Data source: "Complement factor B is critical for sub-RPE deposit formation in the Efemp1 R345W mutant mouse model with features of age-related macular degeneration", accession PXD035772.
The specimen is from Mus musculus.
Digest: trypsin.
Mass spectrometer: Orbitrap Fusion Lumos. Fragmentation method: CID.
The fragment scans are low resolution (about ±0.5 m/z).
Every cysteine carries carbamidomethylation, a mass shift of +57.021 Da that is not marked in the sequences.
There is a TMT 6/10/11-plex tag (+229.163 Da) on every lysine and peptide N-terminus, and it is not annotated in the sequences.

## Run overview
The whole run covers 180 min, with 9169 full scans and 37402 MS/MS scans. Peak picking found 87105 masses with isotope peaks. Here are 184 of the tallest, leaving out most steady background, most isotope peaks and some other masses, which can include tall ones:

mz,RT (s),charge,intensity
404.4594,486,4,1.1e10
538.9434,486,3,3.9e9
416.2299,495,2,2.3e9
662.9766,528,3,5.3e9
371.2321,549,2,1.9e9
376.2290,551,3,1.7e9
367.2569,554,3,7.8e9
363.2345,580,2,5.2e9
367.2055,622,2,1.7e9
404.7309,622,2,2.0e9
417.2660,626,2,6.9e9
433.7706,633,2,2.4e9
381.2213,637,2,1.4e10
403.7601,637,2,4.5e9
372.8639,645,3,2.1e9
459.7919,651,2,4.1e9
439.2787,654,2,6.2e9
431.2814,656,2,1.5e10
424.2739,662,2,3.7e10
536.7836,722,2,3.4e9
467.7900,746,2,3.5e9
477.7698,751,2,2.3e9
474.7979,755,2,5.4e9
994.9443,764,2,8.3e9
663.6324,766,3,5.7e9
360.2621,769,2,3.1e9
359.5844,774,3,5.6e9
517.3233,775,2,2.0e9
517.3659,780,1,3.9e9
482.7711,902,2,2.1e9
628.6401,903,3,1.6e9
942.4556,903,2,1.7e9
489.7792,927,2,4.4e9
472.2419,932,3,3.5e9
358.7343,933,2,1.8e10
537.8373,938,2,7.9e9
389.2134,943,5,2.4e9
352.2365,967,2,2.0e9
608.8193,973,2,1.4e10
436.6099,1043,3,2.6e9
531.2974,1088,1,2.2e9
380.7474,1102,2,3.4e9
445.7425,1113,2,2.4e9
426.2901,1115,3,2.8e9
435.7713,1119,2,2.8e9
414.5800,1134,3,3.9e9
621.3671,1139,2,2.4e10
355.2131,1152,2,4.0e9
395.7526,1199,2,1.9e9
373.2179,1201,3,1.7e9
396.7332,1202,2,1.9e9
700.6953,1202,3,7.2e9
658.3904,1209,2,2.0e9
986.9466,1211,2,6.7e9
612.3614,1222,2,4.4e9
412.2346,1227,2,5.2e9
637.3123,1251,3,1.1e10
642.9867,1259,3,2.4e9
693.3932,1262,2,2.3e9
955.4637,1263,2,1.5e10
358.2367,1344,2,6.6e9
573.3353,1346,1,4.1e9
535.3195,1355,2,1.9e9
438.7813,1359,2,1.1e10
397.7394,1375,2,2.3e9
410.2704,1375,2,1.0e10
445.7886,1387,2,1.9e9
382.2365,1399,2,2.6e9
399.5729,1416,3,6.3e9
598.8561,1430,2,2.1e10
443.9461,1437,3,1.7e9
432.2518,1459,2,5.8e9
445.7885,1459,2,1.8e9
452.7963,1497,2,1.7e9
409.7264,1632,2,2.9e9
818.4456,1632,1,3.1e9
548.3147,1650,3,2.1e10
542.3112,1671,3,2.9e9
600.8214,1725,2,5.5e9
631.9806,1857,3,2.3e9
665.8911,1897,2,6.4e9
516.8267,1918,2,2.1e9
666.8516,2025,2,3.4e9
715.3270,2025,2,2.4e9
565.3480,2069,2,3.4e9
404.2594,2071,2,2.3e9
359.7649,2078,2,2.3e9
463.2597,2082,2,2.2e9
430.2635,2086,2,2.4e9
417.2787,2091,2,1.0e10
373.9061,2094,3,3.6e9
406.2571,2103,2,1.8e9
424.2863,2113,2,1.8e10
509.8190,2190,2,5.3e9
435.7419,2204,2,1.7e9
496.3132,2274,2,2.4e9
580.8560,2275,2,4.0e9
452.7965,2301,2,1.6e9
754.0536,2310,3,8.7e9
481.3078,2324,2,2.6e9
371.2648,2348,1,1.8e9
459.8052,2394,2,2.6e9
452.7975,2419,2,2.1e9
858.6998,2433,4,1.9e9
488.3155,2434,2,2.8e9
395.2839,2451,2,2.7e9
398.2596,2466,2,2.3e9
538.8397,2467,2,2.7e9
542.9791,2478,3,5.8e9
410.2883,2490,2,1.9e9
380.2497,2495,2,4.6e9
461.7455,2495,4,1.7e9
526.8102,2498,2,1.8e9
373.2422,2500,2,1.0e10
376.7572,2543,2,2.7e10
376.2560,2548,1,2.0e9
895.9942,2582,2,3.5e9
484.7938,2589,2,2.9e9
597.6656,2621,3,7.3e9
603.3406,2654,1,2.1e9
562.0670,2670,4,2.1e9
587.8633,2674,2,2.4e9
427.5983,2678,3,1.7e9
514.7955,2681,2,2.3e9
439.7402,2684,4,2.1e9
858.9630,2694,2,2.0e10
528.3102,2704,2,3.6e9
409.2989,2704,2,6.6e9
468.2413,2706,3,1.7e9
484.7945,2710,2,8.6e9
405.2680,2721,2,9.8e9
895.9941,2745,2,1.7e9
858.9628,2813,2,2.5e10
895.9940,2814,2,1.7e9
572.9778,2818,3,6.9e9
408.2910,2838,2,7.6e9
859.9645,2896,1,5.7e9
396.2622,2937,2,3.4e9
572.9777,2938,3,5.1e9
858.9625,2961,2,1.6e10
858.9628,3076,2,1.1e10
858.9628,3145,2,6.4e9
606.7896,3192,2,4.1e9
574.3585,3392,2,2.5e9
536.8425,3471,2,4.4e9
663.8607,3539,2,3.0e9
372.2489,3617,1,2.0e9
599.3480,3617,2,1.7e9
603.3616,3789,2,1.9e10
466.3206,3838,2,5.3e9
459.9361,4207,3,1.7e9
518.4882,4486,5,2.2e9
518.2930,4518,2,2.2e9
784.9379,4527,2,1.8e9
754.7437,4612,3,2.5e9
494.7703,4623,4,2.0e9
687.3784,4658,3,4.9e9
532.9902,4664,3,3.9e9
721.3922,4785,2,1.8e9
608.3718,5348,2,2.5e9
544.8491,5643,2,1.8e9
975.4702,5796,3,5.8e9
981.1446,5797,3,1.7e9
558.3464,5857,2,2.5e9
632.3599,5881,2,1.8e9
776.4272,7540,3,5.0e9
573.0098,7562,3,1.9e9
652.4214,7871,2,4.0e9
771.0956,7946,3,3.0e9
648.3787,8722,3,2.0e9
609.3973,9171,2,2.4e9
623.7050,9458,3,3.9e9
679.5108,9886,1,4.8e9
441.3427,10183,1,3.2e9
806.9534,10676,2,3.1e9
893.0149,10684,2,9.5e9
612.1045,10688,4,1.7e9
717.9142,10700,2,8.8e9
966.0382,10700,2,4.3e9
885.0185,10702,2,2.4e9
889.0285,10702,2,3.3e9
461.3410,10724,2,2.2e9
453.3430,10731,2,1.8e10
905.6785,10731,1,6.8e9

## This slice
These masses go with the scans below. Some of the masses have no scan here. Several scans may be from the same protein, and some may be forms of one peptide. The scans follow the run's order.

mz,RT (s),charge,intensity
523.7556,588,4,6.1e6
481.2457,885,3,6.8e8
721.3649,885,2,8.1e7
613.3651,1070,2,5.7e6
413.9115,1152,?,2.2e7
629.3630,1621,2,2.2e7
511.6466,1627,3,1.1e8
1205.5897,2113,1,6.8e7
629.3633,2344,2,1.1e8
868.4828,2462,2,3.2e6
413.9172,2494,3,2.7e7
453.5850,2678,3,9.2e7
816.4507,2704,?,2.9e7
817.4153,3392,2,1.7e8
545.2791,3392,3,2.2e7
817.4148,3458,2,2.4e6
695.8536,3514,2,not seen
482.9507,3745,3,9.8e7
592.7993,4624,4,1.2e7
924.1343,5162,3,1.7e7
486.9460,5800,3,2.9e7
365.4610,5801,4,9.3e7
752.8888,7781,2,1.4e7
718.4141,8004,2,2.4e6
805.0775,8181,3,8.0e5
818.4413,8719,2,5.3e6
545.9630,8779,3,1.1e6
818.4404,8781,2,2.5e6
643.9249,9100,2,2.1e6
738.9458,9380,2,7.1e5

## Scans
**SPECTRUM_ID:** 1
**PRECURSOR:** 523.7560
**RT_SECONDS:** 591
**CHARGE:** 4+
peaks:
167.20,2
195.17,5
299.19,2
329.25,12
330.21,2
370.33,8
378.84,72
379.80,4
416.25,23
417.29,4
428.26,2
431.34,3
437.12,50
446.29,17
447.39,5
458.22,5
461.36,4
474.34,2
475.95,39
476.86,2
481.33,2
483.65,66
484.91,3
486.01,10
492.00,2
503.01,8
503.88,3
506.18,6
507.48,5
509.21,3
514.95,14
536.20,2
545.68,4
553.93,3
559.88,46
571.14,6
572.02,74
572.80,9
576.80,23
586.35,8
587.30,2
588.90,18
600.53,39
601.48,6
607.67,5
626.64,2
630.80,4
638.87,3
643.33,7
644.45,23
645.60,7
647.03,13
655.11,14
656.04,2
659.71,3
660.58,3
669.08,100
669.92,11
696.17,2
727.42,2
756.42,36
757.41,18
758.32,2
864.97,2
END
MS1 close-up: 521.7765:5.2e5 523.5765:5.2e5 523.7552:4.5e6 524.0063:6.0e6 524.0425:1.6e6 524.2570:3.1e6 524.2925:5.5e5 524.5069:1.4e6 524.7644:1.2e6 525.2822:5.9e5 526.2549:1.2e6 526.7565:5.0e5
Assignments: b11++ = 669.08 | b9++ = 572.02 | y7++ = 378.84 | y16+++ = 559.88 | y9++ = 475.95 | b10++ = 600.53 | y7+ = 756.42 | b2+ = 416.25 | y7+ isotope = 757.41 | y11-H2O++ or b15+++ = 588.90 | b11+++ = 446.29 | y3+ = 329.25 | y14+++ or b13+++ = 503.01 | y6+ = 643.33 | y4+ = 458.22 | b2+ isotope = 417.29
Sequence: GEP(+15.99)GVRGEDGHP(+15.99)GQEGPR
Conf.: 0.70
Close rivals: none in contention
Source protein: Collagen alpha-1(VII) chain (Col7a1, Q63870), if the peptide is right

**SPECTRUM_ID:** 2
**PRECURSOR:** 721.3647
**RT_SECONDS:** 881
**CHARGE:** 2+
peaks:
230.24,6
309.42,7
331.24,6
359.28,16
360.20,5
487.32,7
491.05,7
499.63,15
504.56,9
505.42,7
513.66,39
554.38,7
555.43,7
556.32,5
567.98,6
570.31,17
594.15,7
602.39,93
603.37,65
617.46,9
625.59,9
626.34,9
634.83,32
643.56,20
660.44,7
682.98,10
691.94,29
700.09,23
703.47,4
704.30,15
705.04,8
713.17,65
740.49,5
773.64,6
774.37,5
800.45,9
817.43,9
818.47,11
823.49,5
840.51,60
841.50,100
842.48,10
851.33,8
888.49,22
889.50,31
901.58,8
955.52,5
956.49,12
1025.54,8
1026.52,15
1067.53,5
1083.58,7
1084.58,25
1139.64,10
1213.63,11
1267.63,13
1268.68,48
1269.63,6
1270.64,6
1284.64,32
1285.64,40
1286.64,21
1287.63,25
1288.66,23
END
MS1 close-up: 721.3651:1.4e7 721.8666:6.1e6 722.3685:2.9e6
Assignments: b3+ = 602.39 | y7+ = 840.51 | b6+ = 888.49 | b1+ = 359.28 | b9+ = 1267.63 | y5+ or b9-H2O++ = 625.59 | b5+ = 817.43 | b5-NH3+ = 800.45 | b7+ = 1025.54 | y9+ = 1083.58 | b2+ = 487.32 | y4+ = 554.38 | a1+ = 331.24 | b1+ isotope = 360.20 | y8+ = 955.52 | y7-NH3+ = 823.49 | b4+ = 703.47
Sequence: EQDTNAHLER
Conf.: 0.99
Close rivals: none in contention
Source protein: Myosin, heavy chain 15 (Myh15, E9Q264)

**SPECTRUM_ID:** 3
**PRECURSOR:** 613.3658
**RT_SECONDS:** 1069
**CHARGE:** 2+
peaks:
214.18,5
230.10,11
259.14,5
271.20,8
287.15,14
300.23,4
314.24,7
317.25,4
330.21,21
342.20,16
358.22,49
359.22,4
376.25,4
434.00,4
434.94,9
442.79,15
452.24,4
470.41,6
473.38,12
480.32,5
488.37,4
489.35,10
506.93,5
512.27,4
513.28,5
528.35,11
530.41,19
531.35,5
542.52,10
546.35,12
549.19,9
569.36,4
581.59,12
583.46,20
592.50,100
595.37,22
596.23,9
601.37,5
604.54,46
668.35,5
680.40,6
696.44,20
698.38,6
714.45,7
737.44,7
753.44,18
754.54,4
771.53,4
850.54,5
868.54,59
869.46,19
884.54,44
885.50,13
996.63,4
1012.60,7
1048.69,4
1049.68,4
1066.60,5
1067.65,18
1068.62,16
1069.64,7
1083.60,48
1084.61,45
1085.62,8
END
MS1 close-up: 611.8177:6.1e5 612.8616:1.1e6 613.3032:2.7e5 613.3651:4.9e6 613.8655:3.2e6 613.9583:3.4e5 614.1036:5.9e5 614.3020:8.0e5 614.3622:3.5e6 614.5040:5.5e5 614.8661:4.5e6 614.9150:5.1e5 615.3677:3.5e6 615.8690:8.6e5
Assignments: y7+ = 868.54 | b2+ = 358.22 | precursor-H2O++ = 604.54 | a2+ = 330.21 | b6+ = 696.44 | y3+ = 530.41 | y7+ isotope = 869.46 | b7+ = 753.44 | b1+ = 287.15 | y2+ = 473.38 | y7++ = 434.94 | y4++ = 314.24 | y5+ = 714.45 | y8++ = 470.41 | y3-NH3+ = 513.28 | a1+ = 259.14 | y3+ isotope = 531.35 | y6+ = 771.53 | y1+ = 376.25
Sequence: GAPGSPGPK
Conf.: 0.99
Close rivals: none in contention
Source protein: Collagen alpha-1(XXIV) chain (Col24a1, Q30D77)

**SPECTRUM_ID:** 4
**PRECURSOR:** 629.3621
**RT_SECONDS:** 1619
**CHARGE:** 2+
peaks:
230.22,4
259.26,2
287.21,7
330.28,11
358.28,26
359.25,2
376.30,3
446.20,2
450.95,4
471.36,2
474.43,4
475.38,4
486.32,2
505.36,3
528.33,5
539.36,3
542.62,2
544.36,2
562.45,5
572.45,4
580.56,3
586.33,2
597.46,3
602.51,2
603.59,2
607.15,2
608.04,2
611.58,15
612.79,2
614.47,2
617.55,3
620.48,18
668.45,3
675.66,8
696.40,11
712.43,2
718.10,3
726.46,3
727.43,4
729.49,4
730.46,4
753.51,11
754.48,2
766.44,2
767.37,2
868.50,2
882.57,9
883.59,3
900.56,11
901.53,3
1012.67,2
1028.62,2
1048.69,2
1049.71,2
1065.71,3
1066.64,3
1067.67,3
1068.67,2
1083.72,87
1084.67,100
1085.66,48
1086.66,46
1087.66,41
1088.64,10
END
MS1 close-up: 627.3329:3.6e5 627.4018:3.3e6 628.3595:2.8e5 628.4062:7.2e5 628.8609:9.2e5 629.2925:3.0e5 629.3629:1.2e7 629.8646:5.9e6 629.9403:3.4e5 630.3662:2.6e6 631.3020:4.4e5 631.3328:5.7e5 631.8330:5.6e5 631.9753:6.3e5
Assignments: b2+ = 358.28 | precursor-H2O++ = 620.48 | y7+ = 900.56 | a2+ = 330.28 | b8+ or y7-H2O+ = 882.57 | b1+ = 287.21 | b4+ = 528.33 | y5+ = 730.46 | y7+ isotope = 901.53 | y1+ = 376.30 | a1+ = 259.26 | y5-H2O+ = 712.43 | b3+ = 471.36 | y8++ = 486.32
Sequence: GAP(+15.99)GSP(+15.99)GPK
Conf.: 0.40
Close rivals: GPPGSAGEK (prob. 0.05)
Source protein: Collagen alpha-1(XXIV) chain (Col24a1, Q30D77), if the peptide is right

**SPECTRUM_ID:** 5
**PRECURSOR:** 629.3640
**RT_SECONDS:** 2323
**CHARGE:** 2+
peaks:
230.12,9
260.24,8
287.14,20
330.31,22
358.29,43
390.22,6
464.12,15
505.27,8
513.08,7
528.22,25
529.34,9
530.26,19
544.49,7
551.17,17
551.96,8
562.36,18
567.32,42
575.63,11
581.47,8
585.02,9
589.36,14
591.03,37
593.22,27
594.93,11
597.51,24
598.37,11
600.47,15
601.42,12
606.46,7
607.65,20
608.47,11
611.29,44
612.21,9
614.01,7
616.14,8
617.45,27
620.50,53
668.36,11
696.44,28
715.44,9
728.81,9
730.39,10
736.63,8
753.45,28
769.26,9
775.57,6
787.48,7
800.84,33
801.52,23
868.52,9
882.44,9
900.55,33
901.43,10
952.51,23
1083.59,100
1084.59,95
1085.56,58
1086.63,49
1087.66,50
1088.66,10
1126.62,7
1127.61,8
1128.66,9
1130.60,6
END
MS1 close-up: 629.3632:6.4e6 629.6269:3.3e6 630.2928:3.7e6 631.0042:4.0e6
Relative to scan 3, this peptide measures about 32.00 Da heavier. The peaks in common include scan 3's b1+, b2+ and y3+. Moved by the same mass: scan 3's y7+ to 900.55.
Assignments: precursor-H2O++ = 620.50 | b2+ = 358.29 | y7+ = 900.55 | b4+ = 528.22 | a2+ = 330.31 | b1+ = 287.14 | y3+ = 530.26 | y7+ isotope = 901.43 | y5+ = 730.39 | b8+ = 882.44 | b4+ isotope = 529.34 | y6+ = 787.48
Sequence: GAP(+15.99)GSP(+15.99)GPK
Conf.: 0.65
Close rivals: GPPGSAGEK (prob. 0.05)
The fragments do not clearly separate these candidates.
Source protein: Collagen alpha-1(XXIV) chain (Col24a1, Q30D77), if the peptide is right

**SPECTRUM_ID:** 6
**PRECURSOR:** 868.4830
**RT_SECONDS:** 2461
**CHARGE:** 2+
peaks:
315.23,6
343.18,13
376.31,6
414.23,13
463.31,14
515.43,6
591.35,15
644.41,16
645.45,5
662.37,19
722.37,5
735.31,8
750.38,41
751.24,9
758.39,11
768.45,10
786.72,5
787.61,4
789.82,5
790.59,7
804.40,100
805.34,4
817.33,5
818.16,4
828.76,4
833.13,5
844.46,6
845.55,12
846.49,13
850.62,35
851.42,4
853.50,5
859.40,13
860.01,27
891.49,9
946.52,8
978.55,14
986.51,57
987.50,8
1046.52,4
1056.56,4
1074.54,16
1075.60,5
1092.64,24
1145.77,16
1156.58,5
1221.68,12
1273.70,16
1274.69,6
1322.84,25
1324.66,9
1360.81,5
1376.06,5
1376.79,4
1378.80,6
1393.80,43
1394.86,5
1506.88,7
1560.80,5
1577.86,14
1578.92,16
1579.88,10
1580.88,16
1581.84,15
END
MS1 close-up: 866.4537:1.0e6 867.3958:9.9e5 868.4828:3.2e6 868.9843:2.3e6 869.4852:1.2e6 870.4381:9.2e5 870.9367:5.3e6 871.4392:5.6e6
Assignments: y11+ = 1393.80 | y10+ = 1322.84 | y8+ = 1092.64 | y4+ = 662.37 | b4+ = 644.41 | b8+ = 1074.54 | b10+ = 1273.70 | y3+ = 591.35 | y7+ = 978.55 | y2+ = 463.31 | b2+ = 414.23 | b1+ = 343.18 | precursor-H2O++ = 859.40 | b6+ = 845.55 | y9+ = 1221.68 | b5+ = 758.39 | y6+ = 891.49 | b7+ = 946.52 | y5+ = 790.59 | a1+ = 315.23 | b3+ = 515.43 | b10+ isotope = 1274.69 | y1+ = 376.31 | y11+ isotope = 1394.86 | b11+ = 1360.81 | y11-NH3+ = 1376.79 | a8+ = 1046.52 | b8-H2O+ = 1056.56
Sequence: IATENSTQAQSK
Conf.: 0.99
Close rivals: none in contention
Source protein: Interferon-stimulated 20 kDa exonuclease-like 2 (Isg20l2, Q3U1G5)

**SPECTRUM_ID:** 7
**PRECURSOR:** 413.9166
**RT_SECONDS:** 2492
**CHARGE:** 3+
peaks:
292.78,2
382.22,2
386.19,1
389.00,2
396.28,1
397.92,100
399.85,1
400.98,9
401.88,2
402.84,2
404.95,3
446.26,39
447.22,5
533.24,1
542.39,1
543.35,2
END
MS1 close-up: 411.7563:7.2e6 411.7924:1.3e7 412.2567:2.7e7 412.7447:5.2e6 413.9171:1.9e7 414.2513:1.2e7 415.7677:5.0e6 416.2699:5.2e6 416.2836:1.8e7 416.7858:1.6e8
Assignments: y7++ = 397.92 | b2+ = 446.26 | b2+ isotope = 447.22
Sequence: TDPLGPVRR
Conf.: 0.95
Close rivals: none in contention
Source protein: Collagen alpha-1(VII) chain (Col7a1, Q63870)

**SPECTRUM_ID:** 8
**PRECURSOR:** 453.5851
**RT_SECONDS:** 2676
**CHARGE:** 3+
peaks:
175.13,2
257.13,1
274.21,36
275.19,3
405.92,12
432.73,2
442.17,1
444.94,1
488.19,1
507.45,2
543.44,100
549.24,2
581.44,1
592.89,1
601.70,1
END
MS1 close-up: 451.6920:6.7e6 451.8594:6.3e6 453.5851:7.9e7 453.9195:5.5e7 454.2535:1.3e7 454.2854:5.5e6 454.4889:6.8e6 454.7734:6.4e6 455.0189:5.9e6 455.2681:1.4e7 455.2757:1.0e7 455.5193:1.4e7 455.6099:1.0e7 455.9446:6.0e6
Assignments: b7++ = 543.44 | y2+ = 274.21 | b5++ = 405.92 | y1+ = 175.13 | y4+ = 549.24
Sequence: RLVPDCDVR
Conf.: 0.90
Close rivals: none in contention
Source protein: Hexokinase-2 (Hk2, O08528)

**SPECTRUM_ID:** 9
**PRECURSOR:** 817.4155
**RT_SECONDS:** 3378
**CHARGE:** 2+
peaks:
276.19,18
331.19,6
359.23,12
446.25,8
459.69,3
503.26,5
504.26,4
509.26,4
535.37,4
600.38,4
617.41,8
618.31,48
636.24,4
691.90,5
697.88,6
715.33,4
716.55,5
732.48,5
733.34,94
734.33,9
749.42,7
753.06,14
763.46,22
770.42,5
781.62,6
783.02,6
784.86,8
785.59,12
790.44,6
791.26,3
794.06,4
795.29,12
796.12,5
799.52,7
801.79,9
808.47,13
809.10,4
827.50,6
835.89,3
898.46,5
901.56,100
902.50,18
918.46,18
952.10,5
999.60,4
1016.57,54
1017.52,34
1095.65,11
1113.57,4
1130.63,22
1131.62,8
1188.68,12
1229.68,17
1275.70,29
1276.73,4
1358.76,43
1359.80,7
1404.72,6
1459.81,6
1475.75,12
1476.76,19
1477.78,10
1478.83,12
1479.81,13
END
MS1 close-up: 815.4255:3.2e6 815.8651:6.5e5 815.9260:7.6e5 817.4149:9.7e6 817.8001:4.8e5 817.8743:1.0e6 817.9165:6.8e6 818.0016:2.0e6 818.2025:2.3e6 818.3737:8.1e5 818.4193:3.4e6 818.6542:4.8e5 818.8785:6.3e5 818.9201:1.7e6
Assignments: y8+ = 901.56 | b5+ = 733.34 | y9+ = 1016.57 | b4+ = 618.31 | b11+ = 1358.76 | y12+ = 1275.70 | b9+ = 1130.63 | y2+ = 276.19 | y8+ isotope = 902.50 | b7+ = 918.46 | b10+ = 1229.68 | precursor-H2O++ = 808.47 | y11+ = 1188.68 | b1+ = 359.23 | b5+ isotope = 734.33 | y5+ = 617.41 | b2+ = 446.25 | b11+ isotope = 1359.80 | b6+ = 790.44 | y7-NH3+ = 827.50 | b12+ = 1459.81 | a1+ = 331.19 | b3+ = 503.26 | y6+ = 716.55 | b5-H2O+ = 715.33 | y12+ isotope = 1276.73 | b6+ isotope = 791.26
Sequence: ESGDDGQVIVETR
Conf.: 0.99
Close rivals: none in contention
Source protein: Myosin, heavy chain 15 (Myh15, E9Q264)

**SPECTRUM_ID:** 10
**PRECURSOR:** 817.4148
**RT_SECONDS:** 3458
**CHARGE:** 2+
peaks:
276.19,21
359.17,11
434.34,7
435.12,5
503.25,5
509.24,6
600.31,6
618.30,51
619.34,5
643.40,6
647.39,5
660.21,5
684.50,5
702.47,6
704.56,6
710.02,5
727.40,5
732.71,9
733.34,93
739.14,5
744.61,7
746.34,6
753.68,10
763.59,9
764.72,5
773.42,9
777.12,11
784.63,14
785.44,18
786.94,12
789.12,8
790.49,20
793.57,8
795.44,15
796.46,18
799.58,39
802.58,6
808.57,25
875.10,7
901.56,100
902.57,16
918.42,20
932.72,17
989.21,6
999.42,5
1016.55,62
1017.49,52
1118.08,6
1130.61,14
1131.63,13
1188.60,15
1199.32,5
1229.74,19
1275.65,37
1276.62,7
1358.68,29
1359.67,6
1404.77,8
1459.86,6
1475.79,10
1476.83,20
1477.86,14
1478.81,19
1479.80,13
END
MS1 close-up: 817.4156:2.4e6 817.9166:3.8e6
Same precursor as scan 9. Shared peaks include scan 9's b10+, b11+, b12+, y2+, y8+, y9+, y11+ and y12+.
Assignments: y8+ = 901.56 | b5+ = 733.34 | y9+ = 1016.55 | b4+ = 618.30 | y12+ = 1275.65 | b11+ = 1358.68 | precursor-H2O++ = 808.57 | y2+ = 276.19 | b7+ = 918.42 | b6+ = 790.49 | b10+ = 1229.74 | y8+ isotope = 902.57 | y11+ = 1188.60 | b9+ = 1130.61 | y10+ = 1131.63 | b1+ = 359.17 | y12+ isotope = 1276.62 | b12+ = 1459.86 | b4-H2O+ = 600.31 | b11+ isotope = 1359.67 | b3+ = 503.25 | b4+ isotope = 619.34
Sequence: ESGDDGQVIVETR
Conf.: 0.99
Close rivals: none in contention
Source protein: Myosin, heavy chain 15 (Myh15, E9Q264)

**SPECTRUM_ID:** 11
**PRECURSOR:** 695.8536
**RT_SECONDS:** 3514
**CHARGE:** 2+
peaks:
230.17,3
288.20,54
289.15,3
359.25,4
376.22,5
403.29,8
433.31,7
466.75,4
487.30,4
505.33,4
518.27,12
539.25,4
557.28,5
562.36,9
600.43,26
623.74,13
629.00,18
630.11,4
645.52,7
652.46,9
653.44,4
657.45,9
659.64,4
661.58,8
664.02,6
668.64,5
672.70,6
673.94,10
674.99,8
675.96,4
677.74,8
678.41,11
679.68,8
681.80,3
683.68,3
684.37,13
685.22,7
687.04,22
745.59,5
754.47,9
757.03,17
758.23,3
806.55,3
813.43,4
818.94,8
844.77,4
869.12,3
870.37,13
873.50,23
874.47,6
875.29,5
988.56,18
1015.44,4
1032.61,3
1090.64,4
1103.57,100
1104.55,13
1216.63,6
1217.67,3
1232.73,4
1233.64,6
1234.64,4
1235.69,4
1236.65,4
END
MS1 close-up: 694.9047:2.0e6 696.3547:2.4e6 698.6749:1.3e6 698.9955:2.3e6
Assignments: b8+ = 1103.57 | y2+ = 288.20 | b6+ = 873.50 | precursor-H2O++ = 687.04 | b7+ = 988.56 | b8+ isotope = 1104.55 | y4+ = 518.27 | b4+ = 657.45 | y3+ = 403.29 | b6+ isotope = 874.47 | b9+ = 1216.63 | b2+ = 487.30 | y9-NH3+ = 1015.44 | b1+ = 359.25 | y9+ = 1032.61 | b9+ isotope = 1217.67
Sequence: EQGITDDDLR
Conf.: 0.99
Close rivals: none in contention
Source protein: Terminal uridylyltransferase 4 (Tut4, B2RX14)

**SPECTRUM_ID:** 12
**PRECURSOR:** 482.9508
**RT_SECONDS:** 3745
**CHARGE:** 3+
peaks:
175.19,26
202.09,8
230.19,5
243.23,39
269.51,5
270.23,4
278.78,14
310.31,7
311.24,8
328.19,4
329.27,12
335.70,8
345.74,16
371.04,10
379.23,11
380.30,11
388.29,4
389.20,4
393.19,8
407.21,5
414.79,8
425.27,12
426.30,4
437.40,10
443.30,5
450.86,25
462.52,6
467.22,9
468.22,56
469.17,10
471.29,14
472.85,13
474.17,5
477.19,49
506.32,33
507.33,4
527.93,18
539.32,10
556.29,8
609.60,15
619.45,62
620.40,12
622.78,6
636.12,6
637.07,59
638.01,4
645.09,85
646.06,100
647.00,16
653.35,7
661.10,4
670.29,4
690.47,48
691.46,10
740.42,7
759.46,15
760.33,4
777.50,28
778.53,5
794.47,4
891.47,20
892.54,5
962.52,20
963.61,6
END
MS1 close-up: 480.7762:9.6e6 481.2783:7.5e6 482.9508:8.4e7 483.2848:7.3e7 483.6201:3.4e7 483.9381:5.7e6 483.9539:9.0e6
Assignments: b3+ = 619.45 | b10++ = 637.07 | precursor-H2O+++ = 477.19 | b4+ = 690.47 | y4++ = 243.23 | b2+ = 506.32 | b5+ = 777.50 | y1+ = 175.19 | b7+ = 962.52 | b6+ = 891.47 | y10++ = 527.93 | b4++ = 345.74 | b5-H2O+ = 759.46 | y5++ = 278.78 | y9++ = 471.29 | b7-H2O++ = 472.85 | b3+ isotope = 620.40 | y7++ = 379.23 | b6-H2O++ = 437.40 | y5-NH3+ = 539.32 | b4+ isotope = 691.46 | y4-H2O+ = 467.22 | y8++ = 414.79 | b1+ = 393.19 | y6++ = 335.70 | y5+ = 556.29 | y7-NH3+ = 740.42 | y6-NH3+ = 653.35 | b7+ isotope = 963.61 | b5+ isotope = 778.53 | b6+ isotope = 892.54 | b2+ isotope = 507.33 | b5++ = 389.20 | y3+ = 388.29 | b5-H2O+ isotope = 760.33 | y6+ = 670.29
Sequence: YLLASNAPGRR
Conf.: 0.99
Close rivals: none in contention
Source protein: Collagen alpha-1(VII) chain (Col7a1, Q63870)

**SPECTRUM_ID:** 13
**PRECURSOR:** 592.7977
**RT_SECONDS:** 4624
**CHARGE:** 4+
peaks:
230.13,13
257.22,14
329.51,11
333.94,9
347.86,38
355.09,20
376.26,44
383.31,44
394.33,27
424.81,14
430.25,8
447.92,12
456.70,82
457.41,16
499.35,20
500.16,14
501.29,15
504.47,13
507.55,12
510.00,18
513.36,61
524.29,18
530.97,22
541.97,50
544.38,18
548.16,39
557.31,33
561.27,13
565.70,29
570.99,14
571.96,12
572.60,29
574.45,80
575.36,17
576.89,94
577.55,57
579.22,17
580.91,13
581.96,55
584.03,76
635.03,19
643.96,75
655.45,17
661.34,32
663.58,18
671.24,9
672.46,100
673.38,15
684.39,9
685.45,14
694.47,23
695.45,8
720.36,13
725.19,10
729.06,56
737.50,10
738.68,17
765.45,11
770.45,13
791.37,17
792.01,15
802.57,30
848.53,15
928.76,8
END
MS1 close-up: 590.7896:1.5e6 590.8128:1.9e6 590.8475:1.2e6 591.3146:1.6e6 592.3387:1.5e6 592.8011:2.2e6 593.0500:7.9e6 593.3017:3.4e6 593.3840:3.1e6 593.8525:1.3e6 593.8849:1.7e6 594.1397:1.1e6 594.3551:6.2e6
Assignments: y10++ = 672.46 | b6++ = 456.70 | y9++ = 643.96 | y2+ = 513.36 | y11++ = 729.06 | b8++ = 541.97 | y1+ = 376.26 | b5++ = 383.31 | b4++ = 347.86 | b3+ = 557.31 | y12++ = 802.57 | b4+ = 694.47 | y7++ = 530.97 | b13++ = 791.37 | b14++ = 848.53 | b5+ = 765.45 | b15++ = 928.76 | b4+ isotope = 695.45
Sequence: VLDHAM(+15.99)IGPEGTDNCHK
Conf.: 0.99
Close rivals: none in contention
Source protein: Beta-catenin-like protein 1 (Ctnnbl1, Q9CWL8)

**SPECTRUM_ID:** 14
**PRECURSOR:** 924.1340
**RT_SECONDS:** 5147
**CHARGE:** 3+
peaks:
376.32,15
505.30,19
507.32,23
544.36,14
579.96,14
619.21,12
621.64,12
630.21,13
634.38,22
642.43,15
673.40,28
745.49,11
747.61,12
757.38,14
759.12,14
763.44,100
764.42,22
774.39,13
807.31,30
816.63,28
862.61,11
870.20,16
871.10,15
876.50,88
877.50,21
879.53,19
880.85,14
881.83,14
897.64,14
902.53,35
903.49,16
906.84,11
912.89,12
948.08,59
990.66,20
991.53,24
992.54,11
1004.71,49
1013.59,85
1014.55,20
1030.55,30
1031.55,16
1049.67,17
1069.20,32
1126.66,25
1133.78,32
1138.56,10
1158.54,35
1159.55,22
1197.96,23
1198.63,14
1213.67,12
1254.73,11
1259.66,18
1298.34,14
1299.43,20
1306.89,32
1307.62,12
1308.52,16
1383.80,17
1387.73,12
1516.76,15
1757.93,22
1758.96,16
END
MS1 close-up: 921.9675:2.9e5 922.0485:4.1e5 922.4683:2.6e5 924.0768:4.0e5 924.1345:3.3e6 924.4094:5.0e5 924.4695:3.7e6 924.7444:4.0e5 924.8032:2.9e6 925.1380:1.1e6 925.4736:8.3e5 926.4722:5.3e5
Assignments: y4+ = 763.44 | y5+ = 876.50 | y6+ = 1013.59 | b14++ = 948.08 | b15++ = 1004.71 | b6+ = 902.53 | b8+ = 1158.54 | b16++ = 1069.20 | b17++ = 1133.78 | y11++ = 807.31 | b7+ = 1030.55 | b4+ = 673.40 | y7+ = 1126.66 | y6++ = 507.32 | b18++ = 1197.96 | y4+ isotope = 764.42 | b8+ isotope = 1159.55 | b13+ = 1757.93 | y3+ = 634.38 | y5+ isotope = 877.50 | y6+ isotope = 1014.55 | y2+ = 505.30 | b13++ = 879.53 | b9+ = 1259.66 | y15++ = 1049.67 | y9+ = 1383.80 | b13+ isotope = 1758.96 | b7+ isotope = 1031.55 | b6+ isotope = 903.49 | b11+ = 1516.76 | y1+ = 376.32 | b11++ = 759.12 | b5-NH3+ = 757.38 | b3+ = 544.36 | b8++ = 579.96 | b9++ = 630.21 | b5+ = 774.39 | y18++ = 1213.67 | y10-H2O++ = 747.61 | b10+ = 1387.73 | y8+ = 1254.73 | y4-H2O+ = 745.49
Sequence: DAQETQQQTQEQLHIEEEK
Conf.: 0.99
Close rivals: none in contention
Source protein: Myosin, heavy chain 15 (Myh15, E9Q264)

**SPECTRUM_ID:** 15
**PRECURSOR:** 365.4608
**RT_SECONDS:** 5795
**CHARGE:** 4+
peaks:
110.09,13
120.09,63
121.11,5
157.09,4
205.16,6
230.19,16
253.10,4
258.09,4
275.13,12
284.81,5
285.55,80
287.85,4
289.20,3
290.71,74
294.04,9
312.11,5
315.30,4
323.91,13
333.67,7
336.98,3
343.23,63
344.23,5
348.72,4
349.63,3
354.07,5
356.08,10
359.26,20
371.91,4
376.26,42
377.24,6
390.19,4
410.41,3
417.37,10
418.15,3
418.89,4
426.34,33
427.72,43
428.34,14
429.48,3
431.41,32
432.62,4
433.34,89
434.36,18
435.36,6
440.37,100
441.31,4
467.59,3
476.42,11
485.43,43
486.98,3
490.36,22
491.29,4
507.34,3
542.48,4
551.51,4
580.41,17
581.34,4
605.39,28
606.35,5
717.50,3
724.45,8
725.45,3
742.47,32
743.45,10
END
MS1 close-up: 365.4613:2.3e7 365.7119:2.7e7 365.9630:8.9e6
Assignments: b5++ = 440.37 | y2+ = 433.34 | y5+++ = 285.55 | y3++ = 290.71 | Imm-F = 120.09 | b1+ or b6+++ = 343.23 | y5++ = 427.72 | y6++ = 485.43 | y1+ = 376.26 | b5-H2O++ = 431.41 | b4+ = 742.47 | b3+ = 605.39 | b2+ = 490.36 | y4++ or y1-NH3+ = 359.26 | y2+ isotope = 434.36 | y3+ = 580.41 | Imm-H = 110.09 | y6+++ = 323.91 | y6-H2O++ = 476.42 | b4+ isotope = 743.45 | b5+++ = 294.04 | b4-H2O+ = 724.45 | y1+ isotope = 377.24 | b3+ isotope = 606.35 | a1+ = 315.30 | b2+ isotope = 491.29 | y3+ isotope = 581.34 | b7++ = 542.48 | b4++ = 371.91 | y4+ = 717.50 | b4-H2O+ isotope = 725.45
Sequence: LFDHHFGK
Conf.: 0.99
Close rivals: none in contention
Source protein: Myosin, heavy chain 15 (Myh15, E9Q264)

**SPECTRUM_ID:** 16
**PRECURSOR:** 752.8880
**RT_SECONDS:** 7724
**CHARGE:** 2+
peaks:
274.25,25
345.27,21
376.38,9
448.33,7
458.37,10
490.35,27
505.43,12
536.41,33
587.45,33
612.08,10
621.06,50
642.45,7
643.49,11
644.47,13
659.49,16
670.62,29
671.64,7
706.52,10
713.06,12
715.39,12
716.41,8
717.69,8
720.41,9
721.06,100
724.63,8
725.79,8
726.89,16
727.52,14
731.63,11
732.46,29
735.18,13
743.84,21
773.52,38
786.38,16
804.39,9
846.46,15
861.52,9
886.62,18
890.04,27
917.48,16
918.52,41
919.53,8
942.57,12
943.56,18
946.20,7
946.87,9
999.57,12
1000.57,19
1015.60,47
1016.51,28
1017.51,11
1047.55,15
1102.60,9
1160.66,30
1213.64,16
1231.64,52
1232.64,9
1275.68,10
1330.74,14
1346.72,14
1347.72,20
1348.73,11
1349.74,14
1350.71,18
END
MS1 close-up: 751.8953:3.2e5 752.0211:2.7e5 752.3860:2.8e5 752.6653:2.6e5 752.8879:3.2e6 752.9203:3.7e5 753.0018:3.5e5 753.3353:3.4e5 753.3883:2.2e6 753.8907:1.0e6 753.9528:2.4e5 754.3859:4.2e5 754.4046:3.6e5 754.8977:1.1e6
Assignments: b9+ = 1231.64 | b7+ = 1015.60 | y8+ = 918.52 | b5+ = 773.52 | b3+ = 587.45 | y10+ = 1160.66 | y6+ = 732.46 | b7+ isotope = 1016.51 | y4+ = 490.35 | y2+ = 274.25 | precursor-H2O++ = 743.84 | b1+ = 345.27 | b6+ = 886.62 | b9-H2O+ = 1213.64 | y9+ = 1047.55 | b10+ = 1330.74 | b4+ = 644.47 | y6-NH3+ = 715.39 | b2+ = 458.37 | b8+ = 1102.60 | b9+ isotope = 1232.64 | y7+ = 861.52 | y8+ isotope = 919.53
Sequence: DLEGELESEVR
Conf.: 0.99
Close rivals: none in contention
Source protein: Myosin, heavy chain 15 (Myh15, E9Q264)

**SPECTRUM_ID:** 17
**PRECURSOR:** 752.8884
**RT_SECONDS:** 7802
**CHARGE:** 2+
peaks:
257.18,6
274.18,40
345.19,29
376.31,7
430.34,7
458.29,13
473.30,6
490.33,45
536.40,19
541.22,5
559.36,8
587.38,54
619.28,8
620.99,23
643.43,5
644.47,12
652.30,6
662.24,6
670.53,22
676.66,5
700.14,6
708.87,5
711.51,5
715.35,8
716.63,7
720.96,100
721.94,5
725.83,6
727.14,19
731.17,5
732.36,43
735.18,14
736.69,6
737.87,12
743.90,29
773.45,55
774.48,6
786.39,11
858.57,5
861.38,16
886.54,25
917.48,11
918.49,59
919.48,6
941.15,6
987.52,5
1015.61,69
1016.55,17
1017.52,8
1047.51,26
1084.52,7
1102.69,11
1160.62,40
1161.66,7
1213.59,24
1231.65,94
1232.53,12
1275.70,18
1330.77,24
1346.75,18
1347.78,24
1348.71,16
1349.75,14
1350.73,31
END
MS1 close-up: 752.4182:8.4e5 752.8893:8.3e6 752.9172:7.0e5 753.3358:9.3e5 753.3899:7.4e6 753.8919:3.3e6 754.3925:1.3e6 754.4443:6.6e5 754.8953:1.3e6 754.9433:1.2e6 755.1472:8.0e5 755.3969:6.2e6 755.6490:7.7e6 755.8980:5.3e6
Same precursor as scan 16. The peaks in common include scan 16's b10+, y2+, y4+, y6+, y7+, y8+, y9+ and y10+.
Assignments: b9+ = 1231.65 | b7+ = 1015.61 | y8+ = 918.49 | b5+ = 773.45 | b3+ = 587.38 | y4+ = 490.33 | y6+ = 732.36 | y10+ = 1160.62 | y2+ = 274.18 | b1+ = 345.19 | precursor-H2O++ = 743.90 | y9+ = 1047.51 | b6+ = 886.54 | b10+ = 1330.77 | b9-H2O+ = 1213.59 | b7+ isotope = 1016.55 | y7+ = 861.38 | b2+ = 458.29 | b9+ isotope = 1232.53 | b4+ = 644.47 | b8+ = 1102.69 | y6-NH3+ = 715.35 | a3+ = 559.36 | y5+ = 619.28 | y10+ isotope = 1161.66 | a2+ = 430.34 | b8-H2O+ = 1084.52 | y2-NH3+ = 257.18 | b5+ isotope = 774.48 | y4-NH3+ = 473.30 | y8+ isotope = 919.48 | a7+ = 987.52 | a6+ = 858.57
Sequence: DLEGELESEVR
Conf.: 0.99
Close rivals: none in contention
Source protein: Myosin, heavy chain 15 (Myh15, E9Q264)

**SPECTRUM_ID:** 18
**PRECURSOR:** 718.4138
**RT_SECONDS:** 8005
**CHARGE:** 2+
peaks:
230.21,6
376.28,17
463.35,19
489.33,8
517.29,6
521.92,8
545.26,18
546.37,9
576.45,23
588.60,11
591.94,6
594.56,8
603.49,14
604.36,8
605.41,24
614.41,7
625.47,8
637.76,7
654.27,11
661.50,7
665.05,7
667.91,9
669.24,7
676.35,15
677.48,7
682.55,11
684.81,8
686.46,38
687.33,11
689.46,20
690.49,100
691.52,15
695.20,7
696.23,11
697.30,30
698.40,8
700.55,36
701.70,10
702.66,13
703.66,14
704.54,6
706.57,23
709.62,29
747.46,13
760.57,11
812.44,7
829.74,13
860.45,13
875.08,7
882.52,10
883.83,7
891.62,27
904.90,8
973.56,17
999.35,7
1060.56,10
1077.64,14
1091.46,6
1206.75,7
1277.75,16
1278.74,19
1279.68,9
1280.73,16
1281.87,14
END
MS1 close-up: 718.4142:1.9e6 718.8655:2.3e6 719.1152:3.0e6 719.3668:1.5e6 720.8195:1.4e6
Assignments: precursor-H2O++ = 709.62 | y6+ = 891.62 | y3+ = 576.45 | y4+ = 689.46 | y2+ = 463.35 | b3+ = 545.26 | b7+ = 973.56 | y1+ = 376.28 | b4+ = 676.35 | y8+ = 1077.64 | b6+ = 860.45 | b5+ = 747.46 | y5+ = 760.57 | b8+ = 1060.56 | b4+ isotope = 677.48 | a3+ = 517.29
Sequence: EGEMALLSK
Conf.: 0.99
Close rivals: none in contention
Source protein: Family with sequence similarity 184, member A (Fam184a, E9PW83)

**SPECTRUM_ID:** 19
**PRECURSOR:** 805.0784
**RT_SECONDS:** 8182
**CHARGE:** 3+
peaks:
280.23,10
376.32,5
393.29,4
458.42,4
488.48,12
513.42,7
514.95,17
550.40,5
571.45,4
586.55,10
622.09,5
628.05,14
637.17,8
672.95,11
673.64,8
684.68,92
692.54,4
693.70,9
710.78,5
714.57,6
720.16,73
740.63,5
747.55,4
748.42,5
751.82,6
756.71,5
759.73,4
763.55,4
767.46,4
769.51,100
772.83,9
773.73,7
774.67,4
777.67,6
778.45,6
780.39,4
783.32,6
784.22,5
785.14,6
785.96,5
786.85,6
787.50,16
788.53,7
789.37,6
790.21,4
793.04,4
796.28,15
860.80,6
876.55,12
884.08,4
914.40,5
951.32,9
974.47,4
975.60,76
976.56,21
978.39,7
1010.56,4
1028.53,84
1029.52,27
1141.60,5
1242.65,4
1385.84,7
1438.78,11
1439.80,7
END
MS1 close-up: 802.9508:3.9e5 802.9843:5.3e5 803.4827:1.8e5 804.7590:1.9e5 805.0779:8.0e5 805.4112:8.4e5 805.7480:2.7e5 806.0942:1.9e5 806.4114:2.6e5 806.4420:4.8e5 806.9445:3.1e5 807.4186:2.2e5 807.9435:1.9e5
Assignments: y15++ = 769.51 | b12-H2O++ = 684.68 | y10+ = 1028.53 | b8+ = 975.60 | y14++ = 720.16 | y10+ isotope = 1029.52 | b8+ isotope = 976.56 | y10++ = 514.95 | b11-H2O++ = 628.05 | b7+ = 876.55 | b8++ = 488.48 | y14+ = 1438.78 | b10++ = 586.55 | b12++ = 693.70 | b17++ = 951.32 | b12+ = 1385.84 | y14+ isotope = 1439.80 | y5+ = 513.42 | y11+ = 1141.60 | y12++ = 622.09 | y11++ = 571.45 | y10-H2O+ = 1010.56 | y12+ = 1242.65
Sequence: VCTTAGGVPVTLPSDDTPSGPR
Conf.: 0.90
Close rivals: none in contention
Source protein: Collagen alpha-1(VII) chain (Col7a1, Q63870)

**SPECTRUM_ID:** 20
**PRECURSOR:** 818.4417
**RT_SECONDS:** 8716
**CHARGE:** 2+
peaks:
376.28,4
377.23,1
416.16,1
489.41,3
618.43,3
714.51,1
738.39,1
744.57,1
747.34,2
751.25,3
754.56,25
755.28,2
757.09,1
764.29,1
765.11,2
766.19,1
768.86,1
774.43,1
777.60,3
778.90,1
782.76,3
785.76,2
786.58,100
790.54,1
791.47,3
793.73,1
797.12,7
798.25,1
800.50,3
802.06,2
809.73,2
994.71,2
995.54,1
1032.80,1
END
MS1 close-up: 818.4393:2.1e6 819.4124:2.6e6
Assignments: y6-H2O+ = 791.47
Sequence: GEGLQLM(+15.99)NLM(+15.99)LR
Conf.: 0.70
Close rivals: none in contention
Source protein: Beta-catenin-like protein 1 (Ctnnbl1, Q9CWL8), if the peptide is right

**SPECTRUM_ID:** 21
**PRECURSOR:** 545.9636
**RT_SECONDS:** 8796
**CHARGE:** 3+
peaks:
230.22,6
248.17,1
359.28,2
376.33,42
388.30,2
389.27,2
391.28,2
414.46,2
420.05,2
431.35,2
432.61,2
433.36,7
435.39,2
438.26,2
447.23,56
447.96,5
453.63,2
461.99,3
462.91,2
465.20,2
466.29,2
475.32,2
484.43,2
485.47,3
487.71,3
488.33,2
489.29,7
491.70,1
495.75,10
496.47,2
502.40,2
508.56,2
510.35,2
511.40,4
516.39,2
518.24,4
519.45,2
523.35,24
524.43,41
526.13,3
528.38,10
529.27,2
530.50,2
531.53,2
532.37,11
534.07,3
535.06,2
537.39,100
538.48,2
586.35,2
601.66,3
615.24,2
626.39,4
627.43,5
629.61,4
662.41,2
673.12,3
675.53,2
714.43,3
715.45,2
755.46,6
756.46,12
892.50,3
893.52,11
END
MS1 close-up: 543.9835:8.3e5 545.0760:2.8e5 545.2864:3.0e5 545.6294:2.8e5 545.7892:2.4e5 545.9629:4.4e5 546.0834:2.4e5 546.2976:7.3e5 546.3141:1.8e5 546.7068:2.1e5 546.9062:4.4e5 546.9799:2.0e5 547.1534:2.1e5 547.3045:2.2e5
Assignments: y7++ = 461.99 | b5+ = 714.43 | b7++ = 487.71 | y5+ = 662.41 | y3+ = 435.39 | b4+ = 586.35
Sequence: GEGLQLM(+15.99)NLM(+15.99)LR
Conf.: 0.90
Close rivals: none in contention
Source protein: Beta-catenin-like protein 1 (Ctnnbl1, Q9CWL8)

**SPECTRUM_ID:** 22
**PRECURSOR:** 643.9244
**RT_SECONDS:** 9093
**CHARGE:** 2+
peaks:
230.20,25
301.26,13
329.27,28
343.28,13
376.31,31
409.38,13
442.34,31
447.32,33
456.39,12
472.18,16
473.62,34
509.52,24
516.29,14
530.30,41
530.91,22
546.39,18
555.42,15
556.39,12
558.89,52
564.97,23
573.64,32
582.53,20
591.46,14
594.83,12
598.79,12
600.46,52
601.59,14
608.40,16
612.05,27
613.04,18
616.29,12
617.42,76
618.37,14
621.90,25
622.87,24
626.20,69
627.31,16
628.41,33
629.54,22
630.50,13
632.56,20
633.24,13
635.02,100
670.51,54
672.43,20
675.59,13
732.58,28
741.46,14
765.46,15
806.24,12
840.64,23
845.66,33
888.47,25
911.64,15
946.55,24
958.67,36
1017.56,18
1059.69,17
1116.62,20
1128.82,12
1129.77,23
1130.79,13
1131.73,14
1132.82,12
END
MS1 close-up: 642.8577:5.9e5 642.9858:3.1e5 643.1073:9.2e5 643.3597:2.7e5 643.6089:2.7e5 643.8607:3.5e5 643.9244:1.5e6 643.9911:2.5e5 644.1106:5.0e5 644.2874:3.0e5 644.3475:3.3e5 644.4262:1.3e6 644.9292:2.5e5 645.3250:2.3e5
Assignments: precursor-H2O++ = 635.02 | y4+ = 617.42 | b4+ = 670.51 | y4-NH3+ = 600.46 | y7+ = 958.67 | y2+ = 447.32 | y6+ = 845.66 | b2+ = 442.34 | y1+ = 376.31 | y5+ = 732.58 | b1+ = 329.27 | b6+ = 840.64 | y3+ = 546.39 | b7+ = 911.64 | b3+ = 555.42 | y4-NH3+ isotope = 601.59 | y4+ isotope = 618.37 | b5+ = 741.46 | a1+ = 301.26
Sequence: VILDAVAK
Conf.: 0.99
Close rivals: none in contention
Source protein: SWI/SNF-related matrix-associated actin-dependent regulator of chromatin subfamily A-like protein 1 (Smarcal1, Q8BJL0)

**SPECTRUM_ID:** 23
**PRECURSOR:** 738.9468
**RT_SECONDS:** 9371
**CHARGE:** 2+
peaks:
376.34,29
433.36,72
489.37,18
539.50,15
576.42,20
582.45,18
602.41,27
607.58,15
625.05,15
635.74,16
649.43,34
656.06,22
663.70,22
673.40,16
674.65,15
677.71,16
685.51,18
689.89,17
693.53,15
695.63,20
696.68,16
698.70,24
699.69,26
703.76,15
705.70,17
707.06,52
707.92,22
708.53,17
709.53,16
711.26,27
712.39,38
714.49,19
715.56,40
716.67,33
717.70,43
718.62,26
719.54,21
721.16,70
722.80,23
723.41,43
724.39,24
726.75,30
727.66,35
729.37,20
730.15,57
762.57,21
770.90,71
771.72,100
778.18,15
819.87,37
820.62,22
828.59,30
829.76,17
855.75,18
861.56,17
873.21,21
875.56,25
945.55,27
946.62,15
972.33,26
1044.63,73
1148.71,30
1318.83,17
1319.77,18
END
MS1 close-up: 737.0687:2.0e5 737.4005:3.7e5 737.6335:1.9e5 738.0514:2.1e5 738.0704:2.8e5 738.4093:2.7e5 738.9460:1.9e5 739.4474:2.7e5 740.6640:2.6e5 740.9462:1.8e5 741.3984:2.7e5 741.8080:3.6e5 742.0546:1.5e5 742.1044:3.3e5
Assignments: b7+ = 1044.63 | y2+ = 433.36 | precursor-H2O++ = 730.15 | b4+ = 715.56 | y4+ = 649.43 | b5+ = 828.59 | y8+ = 1148.71 | y1+ = 376.34 | b3+ = 602.41 | y6+ = 875.56 | y5+ = 762.57 | b2+ = 489.37 | b5+ isotope = 829.76
Sequence: VCILITDGK
Conf.: 0.99
Close rivals: none in contention
Source protein: Collagen alpha-1(VII) chain (Col7a1, Q63870)

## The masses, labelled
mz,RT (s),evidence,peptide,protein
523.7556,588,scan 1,GEP(+15.99)GVRGEDGHP(+15.99)GQEGPR (uncertain),"Col7a1, if the peptide is right"
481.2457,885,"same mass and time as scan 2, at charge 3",EQDTNAHLER,Myh15
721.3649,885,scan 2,EQDTNAHLER,Myh15
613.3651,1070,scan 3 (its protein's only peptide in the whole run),GAPGSPGPK,Col24a1 (rests on one peptide)
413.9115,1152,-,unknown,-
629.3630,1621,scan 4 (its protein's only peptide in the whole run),GAP(+15.99)GSP(+15.99)GPK (only a guess),"Col24a1, if the peptide is right (rests on one peptide)"
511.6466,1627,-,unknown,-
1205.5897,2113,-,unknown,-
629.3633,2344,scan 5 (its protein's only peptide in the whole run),GAP(+15.99)GSP(+15.99)GPK (uncertain),"Col24a1, if the peptide is right (rests on one peptide)"
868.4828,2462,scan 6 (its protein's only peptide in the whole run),IATENSTQAQSK,Isg20l2 (rests on one peptide)
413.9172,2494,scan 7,TDPLGPVRR,Col7a1
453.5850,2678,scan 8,RLVPDCDVR,Hk2
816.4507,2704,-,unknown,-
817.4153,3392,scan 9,ESGDDGQVIVETR,Myh15
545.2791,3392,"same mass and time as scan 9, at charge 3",ESGDDGQVIVETR,Myh15
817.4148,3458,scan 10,ESGDDGQVIVETR,Myh15
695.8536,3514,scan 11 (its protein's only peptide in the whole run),EQGITDDDLR,Tut4 (rests on one peptide)
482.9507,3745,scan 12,YLLASNAPGRR,Col7a1
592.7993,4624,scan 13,VLDHAM(+15.99)IGPEGTDNCHK,Ctnnbl1
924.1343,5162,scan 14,DAQETQQQTQEQLHIEEEK,Myh15
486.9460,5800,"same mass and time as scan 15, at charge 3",LFDHHFGK,Myh15
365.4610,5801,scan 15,LFDHHFGK,Myh15
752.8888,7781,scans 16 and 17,DLEGELESEVR,Myh15
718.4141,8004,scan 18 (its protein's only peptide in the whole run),EGEMALLSK,Fam184a (rests on one peptide)
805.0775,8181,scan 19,VCTTAGGVPVTLPSDDTPSGPR,Col7a1
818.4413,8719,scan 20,GEGLQLM(+15.99)NLM(+15.99)LR (uncertain),"Ctnnbl1, if the peptide is right"
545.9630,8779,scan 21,GEGLQLM(+15.99)NLM(+15.99)LR,Ctnnbl1
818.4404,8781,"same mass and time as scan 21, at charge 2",GEGLQLM(+15.99)NLM(+15.99)LR,Ctnnbl1
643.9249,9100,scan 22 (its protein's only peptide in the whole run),VILDAVAK,Smarcal1 (rests on one peptide)
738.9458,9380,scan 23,VCILITDGK,Col7a1

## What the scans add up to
- Scans 2, 9, 10, 14, 15, 16 and 17: 5 peptides of Myosin, heavy chain 15 (Myh15, E9Q264). These scans cover residues 49-61, 543-550, 989-1007, 1763-1772 and 1812-1822 of its 1925 residues.
- Scans 7, 12, 19 and 23: 4 peptides of Collagen alpha-1(VII) chain (Col7a1, Q63870). These scans cover residues 144-152, 216-237, 684-692 and 1145-1155 of its 2944 residues. Scan 1 may belong here too.
- Scans 13 and 21: 2 peptides of Beta-catenin-like protein 1 (Ctnnbl1, Q9CWL8). These scans cover residues 333-344 and 356-372 of its 563 residues. Scan 20 may belong here too.